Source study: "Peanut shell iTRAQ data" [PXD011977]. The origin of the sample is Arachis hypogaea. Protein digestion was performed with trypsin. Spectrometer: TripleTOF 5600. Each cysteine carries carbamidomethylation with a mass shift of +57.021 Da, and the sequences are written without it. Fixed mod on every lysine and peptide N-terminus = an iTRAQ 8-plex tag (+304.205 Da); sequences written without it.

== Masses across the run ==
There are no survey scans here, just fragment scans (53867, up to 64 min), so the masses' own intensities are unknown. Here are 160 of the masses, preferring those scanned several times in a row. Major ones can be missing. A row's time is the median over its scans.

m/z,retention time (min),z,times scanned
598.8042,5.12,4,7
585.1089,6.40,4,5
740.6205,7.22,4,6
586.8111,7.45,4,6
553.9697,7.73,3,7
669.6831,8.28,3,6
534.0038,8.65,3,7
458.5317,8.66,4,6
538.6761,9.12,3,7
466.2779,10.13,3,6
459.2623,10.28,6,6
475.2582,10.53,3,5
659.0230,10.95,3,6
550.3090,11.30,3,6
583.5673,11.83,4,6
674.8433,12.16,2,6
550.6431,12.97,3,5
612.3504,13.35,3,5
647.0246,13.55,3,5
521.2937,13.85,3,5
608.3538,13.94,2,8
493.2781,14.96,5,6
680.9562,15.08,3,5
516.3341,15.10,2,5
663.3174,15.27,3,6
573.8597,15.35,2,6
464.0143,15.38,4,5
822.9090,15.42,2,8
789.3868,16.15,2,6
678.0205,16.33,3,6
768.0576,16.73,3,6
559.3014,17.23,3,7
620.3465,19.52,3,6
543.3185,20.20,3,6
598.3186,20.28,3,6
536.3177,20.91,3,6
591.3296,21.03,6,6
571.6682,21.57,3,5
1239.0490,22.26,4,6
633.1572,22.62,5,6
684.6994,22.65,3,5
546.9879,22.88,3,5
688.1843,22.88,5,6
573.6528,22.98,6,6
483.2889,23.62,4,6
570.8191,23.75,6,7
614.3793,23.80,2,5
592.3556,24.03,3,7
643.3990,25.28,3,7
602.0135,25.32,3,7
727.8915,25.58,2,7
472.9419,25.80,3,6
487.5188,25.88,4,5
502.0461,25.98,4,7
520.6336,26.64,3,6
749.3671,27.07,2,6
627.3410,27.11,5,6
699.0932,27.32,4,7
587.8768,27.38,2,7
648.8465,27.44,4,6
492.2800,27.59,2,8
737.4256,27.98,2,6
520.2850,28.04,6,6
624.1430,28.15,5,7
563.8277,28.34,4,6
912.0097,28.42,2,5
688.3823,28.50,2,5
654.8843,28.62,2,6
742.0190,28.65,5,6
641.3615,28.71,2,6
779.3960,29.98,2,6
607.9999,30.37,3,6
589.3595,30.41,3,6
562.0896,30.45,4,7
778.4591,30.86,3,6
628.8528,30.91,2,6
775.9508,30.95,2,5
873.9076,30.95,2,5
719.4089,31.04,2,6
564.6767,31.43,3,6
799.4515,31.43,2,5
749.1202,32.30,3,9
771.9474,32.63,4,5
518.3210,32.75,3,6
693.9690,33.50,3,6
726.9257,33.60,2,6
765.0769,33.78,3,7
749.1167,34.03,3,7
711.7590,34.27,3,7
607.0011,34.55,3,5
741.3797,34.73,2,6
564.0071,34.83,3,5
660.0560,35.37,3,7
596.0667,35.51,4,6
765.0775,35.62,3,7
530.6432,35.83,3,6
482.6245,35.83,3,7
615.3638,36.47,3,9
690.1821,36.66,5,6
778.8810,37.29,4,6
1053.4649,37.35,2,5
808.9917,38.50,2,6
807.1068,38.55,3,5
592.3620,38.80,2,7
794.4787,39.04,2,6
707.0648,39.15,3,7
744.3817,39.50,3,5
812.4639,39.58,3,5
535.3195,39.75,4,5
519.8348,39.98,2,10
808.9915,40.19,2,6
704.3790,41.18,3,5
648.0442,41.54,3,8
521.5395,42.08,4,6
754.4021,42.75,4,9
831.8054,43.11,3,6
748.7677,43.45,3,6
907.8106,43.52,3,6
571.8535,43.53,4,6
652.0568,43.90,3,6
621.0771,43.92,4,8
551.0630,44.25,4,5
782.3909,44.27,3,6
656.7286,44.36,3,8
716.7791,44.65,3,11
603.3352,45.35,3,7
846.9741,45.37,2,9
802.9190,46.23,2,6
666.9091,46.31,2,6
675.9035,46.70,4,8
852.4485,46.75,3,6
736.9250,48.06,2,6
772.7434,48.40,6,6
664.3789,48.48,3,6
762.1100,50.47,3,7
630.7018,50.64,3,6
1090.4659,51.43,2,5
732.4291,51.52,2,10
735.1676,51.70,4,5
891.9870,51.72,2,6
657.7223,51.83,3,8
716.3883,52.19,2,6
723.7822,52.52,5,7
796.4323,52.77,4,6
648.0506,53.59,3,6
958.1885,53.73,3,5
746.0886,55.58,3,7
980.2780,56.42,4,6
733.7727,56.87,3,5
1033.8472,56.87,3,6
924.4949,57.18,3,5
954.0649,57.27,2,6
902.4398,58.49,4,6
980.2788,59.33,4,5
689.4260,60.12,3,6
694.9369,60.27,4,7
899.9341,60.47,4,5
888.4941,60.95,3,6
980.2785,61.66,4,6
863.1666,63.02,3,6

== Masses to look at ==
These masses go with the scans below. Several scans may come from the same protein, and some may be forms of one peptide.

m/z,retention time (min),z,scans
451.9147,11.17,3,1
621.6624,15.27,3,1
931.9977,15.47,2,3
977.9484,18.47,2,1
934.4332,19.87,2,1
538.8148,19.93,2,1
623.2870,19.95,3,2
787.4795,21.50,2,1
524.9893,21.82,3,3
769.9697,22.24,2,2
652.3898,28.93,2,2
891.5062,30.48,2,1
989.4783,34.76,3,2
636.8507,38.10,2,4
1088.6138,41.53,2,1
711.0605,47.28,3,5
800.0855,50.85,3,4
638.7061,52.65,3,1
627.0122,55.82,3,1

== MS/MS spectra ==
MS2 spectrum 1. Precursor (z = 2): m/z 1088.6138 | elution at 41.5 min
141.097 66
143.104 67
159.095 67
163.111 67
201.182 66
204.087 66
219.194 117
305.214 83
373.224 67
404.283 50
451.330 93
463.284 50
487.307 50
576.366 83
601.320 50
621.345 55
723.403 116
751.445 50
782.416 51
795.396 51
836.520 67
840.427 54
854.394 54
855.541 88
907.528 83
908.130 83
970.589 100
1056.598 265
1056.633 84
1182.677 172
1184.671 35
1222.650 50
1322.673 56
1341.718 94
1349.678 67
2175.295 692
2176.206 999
Peak labels: 487.307 -> y4, 855.541 -> y8, 463.284 -> b2, 576.366 -> b3, 723.403 -> b4, 907.528 -> b6, 2176.206 -> p, 305.214 -> whole tag
Hits:
#1 GTLM(+15.99)IASPDDLAAIQALR, probability 0.90

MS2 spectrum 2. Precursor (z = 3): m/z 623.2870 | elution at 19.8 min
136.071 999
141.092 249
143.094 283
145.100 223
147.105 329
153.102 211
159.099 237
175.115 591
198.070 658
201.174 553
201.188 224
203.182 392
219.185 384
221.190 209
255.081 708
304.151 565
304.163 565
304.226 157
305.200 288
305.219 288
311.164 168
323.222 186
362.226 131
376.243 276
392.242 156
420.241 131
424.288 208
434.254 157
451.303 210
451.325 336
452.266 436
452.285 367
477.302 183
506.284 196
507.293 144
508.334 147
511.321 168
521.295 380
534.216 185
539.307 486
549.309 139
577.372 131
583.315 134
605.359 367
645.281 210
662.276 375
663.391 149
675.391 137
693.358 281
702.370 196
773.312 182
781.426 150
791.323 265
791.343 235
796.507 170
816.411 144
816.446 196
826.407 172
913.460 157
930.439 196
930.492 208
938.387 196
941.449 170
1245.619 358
Peak labels: 304.163 -> y2, 534.216 -> y4, 662.276 -> y5, 791.323 -> y6, 938.387 -> y7, 452.285 -> b1, 539.307 -> b2, 702.370 -> b3, 816.411 -> b4, 773.312 -> y6-H2O, 521.295 -> b2-H2O, 424.288 -> a1, 511.321 -> a2
Hits:
#1 FSYNNFEQDDER, probability 0.99

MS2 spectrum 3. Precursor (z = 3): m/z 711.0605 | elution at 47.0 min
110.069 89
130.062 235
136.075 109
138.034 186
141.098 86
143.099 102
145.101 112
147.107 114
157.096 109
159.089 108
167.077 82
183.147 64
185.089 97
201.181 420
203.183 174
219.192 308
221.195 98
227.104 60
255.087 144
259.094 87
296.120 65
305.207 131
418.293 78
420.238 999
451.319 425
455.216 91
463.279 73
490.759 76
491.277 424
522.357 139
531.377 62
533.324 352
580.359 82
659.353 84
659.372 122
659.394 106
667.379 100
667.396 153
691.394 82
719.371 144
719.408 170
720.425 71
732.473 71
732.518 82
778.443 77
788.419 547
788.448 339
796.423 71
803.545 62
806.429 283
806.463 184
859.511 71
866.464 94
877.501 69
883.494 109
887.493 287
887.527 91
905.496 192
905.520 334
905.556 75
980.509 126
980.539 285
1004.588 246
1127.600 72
Peak labels: 451.319 -> y1, 580.359 -> y2, 667.396 -> y3, 796.423 -> y4, 980.509 -> y6, 490.759 -> y6++, 1127.600 -> y7, 420.238 -> b1, 533.324 -> b2, 719.408 -> b3, 806.429 -> b4, 905.496 -> b5, 1004.588 -> b6, 788.419 -> b4-H2O, 887.493 -> b5-H2O, 691.394 -> a3, 778.443 -> a4, 877.501 -> a5, 159.089 -> W immonium
Hits:
#1 DLWSVVFPSESEK, probability 0.99

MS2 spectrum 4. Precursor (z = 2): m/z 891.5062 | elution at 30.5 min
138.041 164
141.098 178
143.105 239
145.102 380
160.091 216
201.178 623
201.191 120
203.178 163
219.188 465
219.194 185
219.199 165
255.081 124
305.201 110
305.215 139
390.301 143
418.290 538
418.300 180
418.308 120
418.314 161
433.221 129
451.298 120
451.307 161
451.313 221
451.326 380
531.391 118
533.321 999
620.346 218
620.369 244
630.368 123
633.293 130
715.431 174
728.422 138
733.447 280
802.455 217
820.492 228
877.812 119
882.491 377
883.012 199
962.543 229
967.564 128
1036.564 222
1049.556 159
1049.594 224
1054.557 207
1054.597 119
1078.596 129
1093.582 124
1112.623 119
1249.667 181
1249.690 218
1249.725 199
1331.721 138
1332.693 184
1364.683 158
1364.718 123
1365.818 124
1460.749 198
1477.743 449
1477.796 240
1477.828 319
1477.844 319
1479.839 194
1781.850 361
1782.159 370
Peak labels: 451.313 -> y1, 728.422 -> y3, 962.543 -> y5, 1049.556 -> y6, 1249.667 -> y8, 1364.683 -> y9, 418.300 -> b1, 533.321 -> b2, 620.346 -> b3, 733.447 -> b4, 1054.557 -> b7, 715.431 -> b4-H2O, 802.455 -> b5-H2O, 1036.564 -> b7-H2O, 390.301 -> a1, 882.491 -> p-H2O++
Hits:
#1 LDSLSFSYNK, probability 0.99

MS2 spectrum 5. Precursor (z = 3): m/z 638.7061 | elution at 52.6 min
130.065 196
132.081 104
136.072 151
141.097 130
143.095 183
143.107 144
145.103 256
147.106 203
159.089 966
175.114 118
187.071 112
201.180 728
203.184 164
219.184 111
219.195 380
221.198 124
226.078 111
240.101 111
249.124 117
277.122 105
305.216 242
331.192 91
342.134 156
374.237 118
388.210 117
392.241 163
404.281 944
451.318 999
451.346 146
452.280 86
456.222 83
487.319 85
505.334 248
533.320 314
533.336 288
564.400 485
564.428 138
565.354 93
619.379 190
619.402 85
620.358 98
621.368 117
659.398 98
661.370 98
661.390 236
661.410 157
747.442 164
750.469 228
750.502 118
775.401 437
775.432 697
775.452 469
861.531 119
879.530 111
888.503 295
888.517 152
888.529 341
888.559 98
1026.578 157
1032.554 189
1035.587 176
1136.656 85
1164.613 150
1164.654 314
Peak labels: 451.318 -> y1, 564.400 -> y2, 750.469 -> y3, 879.530 -> y4, 1026.578 -> y5, 404.281 -> b1, 533.320 -> b2, 661.390 -> b3, 775.432 -> b4, 888.503 -> b5, 1035.587 -> b6, 1164.613 -> b7, 861.531 -> y4-H2O, 505.334 -> a2
Hits:
#1 VEQNLFEWLK, probability 0.99

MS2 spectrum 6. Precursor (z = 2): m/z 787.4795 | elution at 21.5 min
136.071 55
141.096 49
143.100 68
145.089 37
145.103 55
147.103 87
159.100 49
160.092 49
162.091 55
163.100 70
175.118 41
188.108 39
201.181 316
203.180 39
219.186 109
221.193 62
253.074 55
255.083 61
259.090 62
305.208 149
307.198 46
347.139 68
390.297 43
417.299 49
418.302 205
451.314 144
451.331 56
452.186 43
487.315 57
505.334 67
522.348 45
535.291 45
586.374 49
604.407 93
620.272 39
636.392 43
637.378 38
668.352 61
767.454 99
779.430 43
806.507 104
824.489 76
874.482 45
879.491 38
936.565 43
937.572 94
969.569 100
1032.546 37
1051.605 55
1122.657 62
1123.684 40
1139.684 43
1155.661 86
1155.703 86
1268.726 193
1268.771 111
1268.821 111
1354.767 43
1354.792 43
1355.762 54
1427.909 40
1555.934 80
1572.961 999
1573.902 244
Peak labels: 451.314 -> y1, 522.348 -> y2, 636.392 -> y3, 806.507 -> y5, 969.569 -> y6, 1155.661 -> y8, 418.302 -> b1, 505.334 -> b2, 604.407 -> b3, 767.454 -> b4, 824.489 -> b5, 937.572 -> b6, 1051.605 -> b7, 1122.657 -> b8, 487.315 -> b2-H2O, 390.297 -> a1, 1572.961 -> p
Hits:
#1 ISVYGLNAK isolated at M+1, probability 0.99

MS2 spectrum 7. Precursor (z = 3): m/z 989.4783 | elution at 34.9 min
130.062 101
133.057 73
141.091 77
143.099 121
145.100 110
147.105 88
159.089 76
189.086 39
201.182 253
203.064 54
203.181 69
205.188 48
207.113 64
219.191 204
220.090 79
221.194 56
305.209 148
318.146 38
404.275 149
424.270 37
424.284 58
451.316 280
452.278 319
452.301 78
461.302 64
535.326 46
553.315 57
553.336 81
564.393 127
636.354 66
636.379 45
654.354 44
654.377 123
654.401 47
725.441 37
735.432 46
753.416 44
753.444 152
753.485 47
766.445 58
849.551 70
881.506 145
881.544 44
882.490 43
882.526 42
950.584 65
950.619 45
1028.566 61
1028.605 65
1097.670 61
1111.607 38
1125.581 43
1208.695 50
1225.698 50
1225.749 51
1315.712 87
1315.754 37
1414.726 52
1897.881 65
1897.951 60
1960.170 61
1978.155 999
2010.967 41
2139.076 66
Peak labels: 220.090 -> y2, 404.275 -> b1, 461.302 -> b2, 766.445 -> b5, 1125.581 -> b9, 1897.881 -> b15, 2010.967 -> b16, 2139.076 -> b17, 203.064 -> y2-NH3, 159.089 -> W immonium, 305.209 -> whole tag
Hits:
#1 VGFSASSGQQYQSHELQSWSFTSN, probability 0.85

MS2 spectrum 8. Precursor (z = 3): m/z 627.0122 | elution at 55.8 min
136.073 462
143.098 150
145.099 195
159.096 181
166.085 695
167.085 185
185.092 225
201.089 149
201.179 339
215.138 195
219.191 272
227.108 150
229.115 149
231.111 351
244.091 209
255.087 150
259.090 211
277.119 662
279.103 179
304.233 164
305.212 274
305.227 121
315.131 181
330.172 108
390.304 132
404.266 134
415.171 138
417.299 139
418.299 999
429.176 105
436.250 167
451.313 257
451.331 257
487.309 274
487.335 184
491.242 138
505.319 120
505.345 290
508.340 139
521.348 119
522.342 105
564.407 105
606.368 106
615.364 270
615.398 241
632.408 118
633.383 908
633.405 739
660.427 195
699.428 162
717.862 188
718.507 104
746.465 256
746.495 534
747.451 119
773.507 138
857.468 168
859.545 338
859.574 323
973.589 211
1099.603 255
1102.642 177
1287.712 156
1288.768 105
Peak labels: 166.085 -> y1, 418.299 -> b1, 505.319 -> b2, 633.383 -> b3, 746.465 -> b4, 859.545 -> b5, 973.589 -> b6, 1102.642 -> b7, 1287.712 -> b9, 277.119 -> y2-H2O, 487.309 -> b2-H2O, 615.364 -> b3-H2O, 390.304 -> a1, 305.212 -> whole tag
Hits:
#1 LSQILNEANPSIEF, probability 0.99

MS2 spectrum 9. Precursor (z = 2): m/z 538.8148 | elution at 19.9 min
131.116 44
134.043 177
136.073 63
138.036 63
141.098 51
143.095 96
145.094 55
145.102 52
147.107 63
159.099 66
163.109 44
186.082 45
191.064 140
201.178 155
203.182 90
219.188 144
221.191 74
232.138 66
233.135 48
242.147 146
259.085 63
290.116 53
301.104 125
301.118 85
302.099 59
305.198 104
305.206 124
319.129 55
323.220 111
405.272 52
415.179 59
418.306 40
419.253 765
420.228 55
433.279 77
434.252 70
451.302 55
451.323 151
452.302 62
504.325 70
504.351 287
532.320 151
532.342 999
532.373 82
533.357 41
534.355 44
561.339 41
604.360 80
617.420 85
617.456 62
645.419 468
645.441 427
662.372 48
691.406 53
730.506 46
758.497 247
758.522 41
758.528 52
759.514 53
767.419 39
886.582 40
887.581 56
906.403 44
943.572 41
Peak labels: 134.043 -> y1, 191.064 -> y2, 319.129 -> y3, 419.253 -> b1, 532.342 -> b2, 645.419 -> b3, 758.497 -> b4, 886.582 -> b5, 943.572 -> b6, 301.118 -> y3-H2O, 302.099 -> y3-NH3, 415.179 -> y4-NH3, 504.351 -> a2, 617.420 -> a3, 730.506 -> a4, 242.147 -> int(LQ)
Hits:
#1 NLILQGD, probability 0.98

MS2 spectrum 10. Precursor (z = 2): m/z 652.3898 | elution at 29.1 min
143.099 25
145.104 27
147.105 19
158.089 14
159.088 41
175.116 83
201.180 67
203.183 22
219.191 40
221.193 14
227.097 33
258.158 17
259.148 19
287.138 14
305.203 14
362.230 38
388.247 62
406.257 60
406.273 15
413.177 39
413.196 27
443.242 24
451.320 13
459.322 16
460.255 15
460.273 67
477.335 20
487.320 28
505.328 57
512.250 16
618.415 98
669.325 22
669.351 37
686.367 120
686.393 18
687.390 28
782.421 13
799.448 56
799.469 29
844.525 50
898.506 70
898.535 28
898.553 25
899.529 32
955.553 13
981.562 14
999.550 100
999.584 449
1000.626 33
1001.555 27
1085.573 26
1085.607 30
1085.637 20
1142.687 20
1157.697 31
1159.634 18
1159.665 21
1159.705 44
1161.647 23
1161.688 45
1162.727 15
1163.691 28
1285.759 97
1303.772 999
Peak labels: 175.116 -> y1, 460.273 -> y3, 686.367 -> y5, 799.448 -> y6, 898.506 -> y7, 406.257 -> b1, 505.328 -> b2, 618.415 -> b3, 443.242 -> y3-NH3, 669.325 -> y5-NH3, 782.421 -> y6-NH3, 487.320 -> b2-H2O, 477.335 -> a2, 1303.772 -> p
Hits:
#1 TVLPEWVR, probability 0.99

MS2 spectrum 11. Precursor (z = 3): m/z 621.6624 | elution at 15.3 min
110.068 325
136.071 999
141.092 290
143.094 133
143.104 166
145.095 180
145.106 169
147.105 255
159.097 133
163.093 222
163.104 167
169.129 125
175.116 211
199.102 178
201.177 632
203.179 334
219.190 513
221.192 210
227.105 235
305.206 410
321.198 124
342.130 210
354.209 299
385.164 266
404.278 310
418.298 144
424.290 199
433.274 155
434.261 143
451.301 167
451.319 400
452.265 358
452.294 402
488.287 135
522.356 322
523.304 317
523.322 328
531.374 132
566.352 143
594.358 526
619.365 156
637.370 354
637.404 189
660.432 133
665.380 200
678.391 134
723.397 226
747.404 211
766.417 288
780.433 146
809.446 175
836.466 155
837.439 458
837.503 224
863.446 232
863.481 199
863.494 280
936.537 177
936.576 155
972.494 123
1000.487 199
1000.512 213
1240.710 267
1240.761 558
Peak labels: 451.319 -> y1, 522.356 -> y2, 637.370 -> y3, 766.417 -> y4, 863.481 -> y5, 523.322 -> b2, 594.358 -> b3, 665.380 -> b4, 780.433 -> b5, 837.439 -> b6, 1000.512 -> b7, 619.365 -> y3-H2O, 424.290 -> a1, 566.352 -> a3, 809.446 -> a6, 342.130 -> int(PED)
Hits:
#1 FAAAN(+0.98)GYPEDAK, probability 0.98

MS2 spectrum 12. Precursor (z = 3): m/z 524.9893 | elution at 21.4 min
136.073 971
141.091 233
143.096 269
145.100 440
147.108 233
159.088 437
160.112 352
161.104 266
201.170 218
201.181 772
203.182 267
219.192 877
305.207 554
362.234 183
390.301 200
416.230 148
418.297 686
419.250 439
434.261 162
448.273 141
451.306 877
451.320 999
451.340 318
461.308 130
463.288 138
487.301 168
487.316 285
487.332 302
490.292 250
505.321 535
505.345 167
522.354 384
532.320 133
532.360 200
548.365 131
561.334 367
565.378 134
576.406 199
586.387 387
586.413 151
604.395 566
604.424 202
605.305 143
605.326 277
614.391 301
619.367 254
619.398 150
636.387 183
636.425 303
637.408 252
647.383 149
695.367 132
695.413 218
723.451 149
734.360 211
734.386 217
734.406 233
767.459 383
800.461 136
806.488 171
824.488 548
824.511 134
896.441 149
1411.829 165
Peak labels: 451.320 -> y1, 522.354 -> y2, 636.387 -> y3, 806.488 -> y5, 418.297 -> b1, 505.321 -> b2, 604.395 -> b3, 767.459 -> b4, 824.488 -> b5, 619.367 -> y3-NH3, 487.316 -> b2-H2O, 586.387 -> b3-H2O, 390.301 -> a1, 576.406 -> a3
Hits:
#1 ISVYGLNAK, probability 0.99

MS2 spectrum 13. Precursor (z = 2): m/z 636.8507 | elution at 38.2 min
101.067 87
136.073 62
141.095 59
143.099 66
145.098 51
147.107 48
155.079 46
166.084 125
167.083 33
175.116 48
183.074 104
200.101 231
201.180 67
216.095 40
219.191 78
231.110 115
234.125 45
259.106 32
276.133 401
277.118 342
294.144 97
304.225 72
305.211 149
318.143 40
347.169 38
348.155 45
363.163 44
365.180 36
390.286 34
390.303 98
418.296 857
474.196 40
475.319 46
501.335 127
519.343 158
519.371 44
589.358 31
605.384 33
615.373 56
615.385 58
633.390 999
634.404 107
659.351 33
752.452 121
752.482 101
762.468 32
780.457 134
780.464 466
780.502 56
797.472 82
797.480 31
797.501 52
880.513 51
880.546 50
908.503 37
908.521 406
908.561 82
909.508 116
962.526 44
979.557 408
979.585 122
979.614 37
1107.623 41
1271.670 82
Peak labels: 166.084 -> y1, 294.144 -> y2, 365.180 -> y3, 418.296 -> b1, 519.343 -> b2, 633.390 -> b3, 780.457 -> b4, 908.521 -> b5, 979.557 -> b6, 1107.623 -> b7, 276.133 -> y2-H2O, 277.118 -> y2-NH3, 347.169 -> y3-H2O, 348.155 -> y3-NH3, 501.335 -> b2-H2O, 615.373 -> b3-H2O, 962.526 -> b6-NH3, 390.303 -> a1, 605.384 -> a3, 305.211 -> whole tag
Hits:
#1 LTNFQAQF, probability 0.99

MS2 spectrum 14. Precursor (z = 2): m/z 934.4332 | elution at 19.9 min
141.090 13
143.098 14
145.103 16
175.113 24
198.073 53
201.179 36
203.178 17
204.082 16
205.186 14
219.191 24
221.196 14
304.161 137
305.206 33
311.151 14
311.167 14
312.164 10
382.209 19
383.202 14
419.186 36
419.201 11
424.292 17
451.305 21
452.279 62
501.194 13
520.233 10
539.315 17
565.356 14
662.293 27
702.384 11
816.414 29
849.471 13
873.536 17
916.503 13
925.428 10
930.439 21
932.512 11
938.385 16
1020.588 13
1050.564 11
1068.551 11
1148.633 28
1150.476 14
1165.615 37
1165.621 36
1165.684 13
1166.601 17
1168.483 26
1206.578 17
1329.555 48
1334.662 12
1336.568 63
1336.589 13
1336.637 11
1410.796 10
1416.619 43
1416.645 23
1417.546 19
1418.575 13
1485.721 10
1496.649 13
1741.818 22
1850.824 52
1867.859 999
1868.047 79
Same neutral mass as scan 2, at another charge and at about the same time. Recurring here: scan 2's b1, b2, b3, b4, y2 and y7.
Peak labels: 304.161 -> y2, 419.186 -> y3, 938.385 -> y7, 1329.555 -> y10, 452.279 -> b1, 539.315 -> b2, 702.384 -> b3, 816.414 -> b4, 1206.578 -> b7, 424.292 -> a1, 925.428 -> p-H2O++
Hits:
#1 FSYNNFEQDDER, probability 0.99

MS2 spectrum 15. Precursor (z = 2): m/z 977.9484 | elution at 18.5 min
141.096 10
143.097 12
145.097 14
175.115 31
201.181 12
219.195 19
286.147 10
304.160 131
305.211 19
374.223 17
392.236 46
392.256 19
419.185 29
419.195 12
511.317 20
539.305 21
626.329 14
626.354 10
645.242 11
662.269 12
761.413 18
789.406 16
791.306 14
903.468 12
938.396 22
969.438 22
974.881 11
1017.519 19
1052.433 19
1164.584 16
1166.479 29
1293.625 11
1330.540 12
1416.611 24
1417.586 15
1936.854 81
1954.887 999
Compared with scan 14, the neutral mass is about 87.03 Da heavier. Recurring here: that scan's y2, y3 and y7. Shifted by that mass: that scan's b1 to 539.305 (b2 here), b2 to 626.354 (b3 here), b3 to 789.406 (b4 here), b7 to 1293.625 (b8 here).
Peak labels: 304.160 -> y2, 419.185 -> y3, 662.269 -> y5, 791.306 -> y6, 938.396 -> y7, 1052.433 -> y8, 1166.479 -> y9, 539.305 -> b2, 626.354 -> b3, 789.406 -> b4, 903.468 -> b5, 1017.519 -> b6, 1164.584 -> b7, 1293.625 -> b8, 286.147 -> y2-H2O, 645.242 -> y5-NH3, 511.317 -> a2, 761.413 -> a4, 969.438 -> p-NH3++, 1954.887 -> p
Hits:
#1 SFSYNNFEQDDER, probability 0.99

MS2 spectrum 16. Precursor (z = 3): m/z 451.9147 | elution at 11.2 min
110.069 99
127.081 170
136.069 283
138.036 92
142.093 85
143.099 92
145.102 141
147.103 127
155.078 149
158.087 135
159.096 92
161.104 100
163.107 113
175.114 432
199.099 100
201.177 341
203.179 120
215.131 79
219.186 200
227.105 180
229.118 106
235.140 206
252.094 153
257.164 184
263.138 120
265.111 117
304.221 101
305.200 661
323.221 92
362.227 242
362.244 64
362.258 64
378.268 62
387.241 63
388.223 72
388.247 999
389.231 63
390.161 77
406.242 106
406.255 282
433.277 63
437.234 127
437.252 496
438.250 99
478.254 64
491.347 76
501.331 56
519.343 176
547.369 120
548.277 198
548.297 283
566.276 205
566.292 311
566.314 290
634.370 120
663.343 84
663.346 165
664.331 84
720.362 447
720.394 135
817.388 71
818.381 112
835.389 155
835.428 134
Peak labels: 437.252 -> y3, 566.292 -> y4, 663.346 -> y5, 720.362 -> y6, 835.389 -> y7, 406.255 -> b1, 519.343 -> b2, 634.370 -> b3, 257.164 -> y2-NH3, 548.277 -> y4-H2O, 817.388 -> y7-H2O, 818.381 -> y7-NH3, 501.331 -> b2-H2O, 378.268 -> a1, 491.347 -> a2
Hits:
#1 TLDGPEYVR, probability 0.99

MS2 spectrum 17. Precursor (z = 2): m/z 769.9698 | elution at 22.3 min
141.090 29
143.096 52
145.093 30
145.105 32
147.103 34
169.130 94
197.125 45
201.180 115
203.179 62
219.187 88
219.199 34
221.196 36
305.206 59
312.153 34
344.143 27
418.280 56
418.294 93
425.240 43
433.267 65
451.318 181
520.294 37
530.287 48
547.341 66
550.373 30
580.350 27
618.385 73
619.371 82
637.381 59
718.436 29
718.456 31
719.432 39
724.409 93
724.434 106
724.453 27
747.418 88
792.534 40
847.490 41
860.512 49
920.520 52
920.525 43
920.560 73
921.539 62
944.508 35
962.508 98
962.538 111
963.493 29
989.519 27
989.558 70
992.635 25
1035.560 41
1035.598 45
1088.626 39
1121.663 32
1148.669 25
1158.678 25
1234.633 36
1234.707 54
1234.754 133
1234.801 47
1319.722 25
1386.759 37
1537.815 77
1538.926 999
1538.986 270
Peak labels: 451.318 -> y1, 921.539 -> y5, 418.294 -> b1, 547.341 -> b2, 618.385 -> b3, 747.418 -> b4, 860.512 -> b5, 989.558 -> b6, 1088.626 -> b7, 1538.926 -> p
Hits:
#1 LEAEIEVK, probability 0.99
Probably mixed in: QSVVEDPVIDPVSGEK, charge 3, m/z 769.43; its peaks: 619.371 -> b3, 637.381 -> y3, 847.490 -> b5, 962.508 -> b6, 1035.560 -> y7

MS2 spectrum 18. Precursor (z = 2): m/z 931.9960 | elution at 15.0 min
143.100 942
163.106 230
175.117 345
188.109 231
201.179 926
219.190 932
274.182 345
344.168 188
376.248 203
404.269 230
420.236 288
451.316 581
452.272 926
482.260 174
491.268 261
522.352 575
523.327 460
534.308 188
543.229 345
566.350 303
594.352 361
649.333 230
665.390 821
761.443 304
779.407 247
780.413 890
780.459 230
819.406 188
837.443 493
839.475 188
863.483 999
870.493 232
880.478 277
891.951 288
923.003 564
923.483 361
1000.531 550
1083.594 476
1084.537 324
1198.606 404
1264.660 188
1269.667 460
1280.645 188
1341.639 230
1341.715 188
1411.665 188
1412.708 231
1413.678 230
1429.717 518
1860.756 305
Same neutral mass as scan 11, in a different charge state and at about the same time. The peaks in common include scan 11's b2, b3, b4, b6, y1, y2 and y5.
Peak labels: 451.316 -> y1, 522.352 -> y2, 863.483 -> y5, 1198.606 -> y8, 523.327 -> b2, 594.352 -> b3, 665.390 -> b4, 780.413 -> b5, 837.443 -> b6, 1341.639 -> b10, 566.350 -> a3, 923.003 -> p-H2O++, 923.483 -> p-NH3++
Hits:
#1 FAAAN(+0.98)GYPEDAK, probability 0.98

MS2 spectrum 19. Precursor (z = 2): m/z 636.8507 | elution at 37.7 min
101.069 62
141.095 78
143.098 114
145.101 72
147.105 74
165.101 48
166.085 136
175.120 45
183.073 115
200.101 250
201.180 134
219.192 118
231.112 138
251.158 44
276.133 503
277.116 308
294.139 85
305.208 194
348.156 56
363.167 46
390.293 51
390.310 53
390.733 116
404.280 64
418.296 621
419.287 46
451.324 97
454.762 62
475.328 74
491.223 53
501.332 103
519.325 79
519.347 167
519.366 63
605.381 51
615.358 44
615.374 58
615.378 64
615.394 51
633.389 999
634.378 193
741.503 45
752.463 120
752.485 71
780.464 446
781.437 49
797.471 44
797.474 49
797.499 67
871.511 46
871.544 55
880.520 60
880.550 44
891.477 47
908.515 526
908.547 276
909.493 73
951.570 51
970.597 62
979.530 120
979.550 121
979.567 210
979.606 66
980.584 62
Same precursor as scan 13. Shared peaks include scan 13's b1, b2, b3, b4, b5, b6, y1 and y2.
Peak labels: 166.085 -> y1, 294.139 -> y2, 418.296 -> b1, 519.347 -> b2, 633.389 -> b3, 780.464 -> b4, 908.515 -> b5, 979.550 -> b6, 276.133 -> y2-H2O, 277.116 -> y2-NH3, 348.156 -> y3-NH3, 501.332 -> b2-H2O, 615.378 -> b3-H2O, 891.477 -> b5-NH3, 605.381 -> a3, 752.463 -> a4, 880.520 -> a5, 200.101 -> int(QA), 363.167 -> int(TNF), 491.223 -> int(TNFQ)
Hits:
#1 LTNFQAQF, probability 0.99

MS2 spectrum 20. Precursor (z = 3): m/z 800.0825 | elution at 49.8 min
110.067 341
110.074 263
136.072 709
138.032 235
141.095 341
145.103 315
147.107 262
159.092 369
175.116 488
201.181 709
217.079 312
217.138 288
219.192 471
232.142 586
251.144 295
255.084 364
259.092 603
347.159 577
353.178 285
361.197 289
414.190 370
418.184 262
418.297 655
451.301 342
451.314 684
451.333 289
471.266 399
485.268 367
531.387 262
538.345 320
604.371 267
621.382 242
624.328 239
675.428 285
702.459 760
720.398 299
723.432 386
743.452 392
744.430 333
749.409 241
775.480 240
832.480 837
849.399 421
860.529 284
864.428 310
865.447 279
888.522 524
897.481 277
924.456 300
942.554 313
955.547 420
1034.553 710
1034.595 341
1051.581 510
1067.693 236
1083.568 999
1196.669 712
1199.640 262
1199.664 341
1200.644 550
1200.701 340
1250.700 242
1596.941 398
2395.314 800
Peak labels: 175.116 -> y1, 361.197 -> y2, 749.409 -> y5, 864.428 -> y6, 1034.553 -> y8, 849.399 -> b8, 159.092 -> W immonium
Hits:
#1 SDGGGGGGVDTSLGLDQFLWR, probability 0.90

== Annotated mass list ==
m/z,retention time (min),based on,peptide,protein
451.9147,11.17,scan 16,TLDGPEYVR,CHI-II
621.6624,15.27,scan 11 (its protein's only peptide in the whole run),FAAAN(+0.98)GYPEDAK,Uncharacterized protein (A0A445CYB3) (rests on one peptide)
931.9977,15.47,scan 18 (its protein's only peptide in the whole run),FAAAN(+0.98)GYPEDAK,Uncharacterized protein (A0A445CYB3) (rests on one peptide)
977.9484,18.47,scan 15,SFSYNNFEQDDER,Legume lectin domain-containing protein (A0A445BCR7)
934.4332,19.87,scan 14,FSYNNFEQDDER,Legume lectin domain-containing protein (A0A445BCR7)
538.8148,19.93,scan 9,NLILQGD,Legume lectin domain-containing protein (A0A445BCR7)
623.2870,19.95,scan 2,FSYNNFEQDDER,Legume lectin domain-containing protein (A0A445BCR7)
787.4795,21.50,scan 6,ISVYGLNAK isolated at M+1,ER membrane protein complex subunit 1 (A0A445B4I2)
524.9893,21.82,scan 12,ISVYGLNAK,ER membrane protein complex subunit 1 (A0A445B4I2)
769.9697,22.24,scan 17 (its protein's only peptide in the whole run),LEAEIEVK,Bet v I/Major latex protein domain-containing protein (A0A445DPE8) (rests on one peptide)
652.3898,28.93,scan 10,TVLPEWVR,a variant or close relative of Legume lectin domain-containing protein (A0A445BCR7)
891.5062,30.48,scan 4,LDSLSFSYNK,a variant or close relative of Legume lectin domain-containing protein (A0A445BCR7)
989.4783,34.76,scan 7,VGFSASSGQQYQSHELQSWSFTSN,Legume lectin domain-containing protein (A0A445BCR7)
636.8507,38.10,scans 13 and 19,LTNFQAQF,Legume lectin domain-containing protein (A0A445BCR7)
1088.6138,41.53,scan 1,GTLM(+15.99)IASPDDLAAIQALR,ER membrane protein complex subunit 1 (A0A445B4I2)
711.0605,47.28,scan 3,DLWSVVFPSESEK,ER membrane protein complex subunit 1 (A0A445B4I2)
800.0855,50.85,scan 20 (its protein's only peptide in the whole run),SDGGGGGGVDTSLGLDQFLWR,Protein DGCR14 (A0A444YFU9) (rests on one peptide)
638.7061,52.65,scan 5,VEQNLFEWLK,ER membrane protein complex subunit 1 (A0A445B4I2)
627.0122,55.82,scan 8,LSQILNEANPSIEF,CHI-II

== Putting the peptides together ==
- Scans 1, 3, 5, 6 and 12: 4 peptides of ER membrane protein complex subunit 1 (Ahy_A10g048168, A0A445B4I2). These scans cover residues 199-207, 433-442, 450-467 and 663-675 of its 981 residues.
- Scans 2, 4, 7, 9, 10, 13, 14, 15 and 19: 7 peptides of Legume lectin domain-containing protein (Ahy_A09g041438, A0A445BCR7) or of its close relatives.
- Scans 8 and 16: 2 peptides of Chalcone-flavonone isomerase family protein (CHI-II, A0A0B5HBM1). These scans cover residues 102-110 and 211-224 of its 224 residues.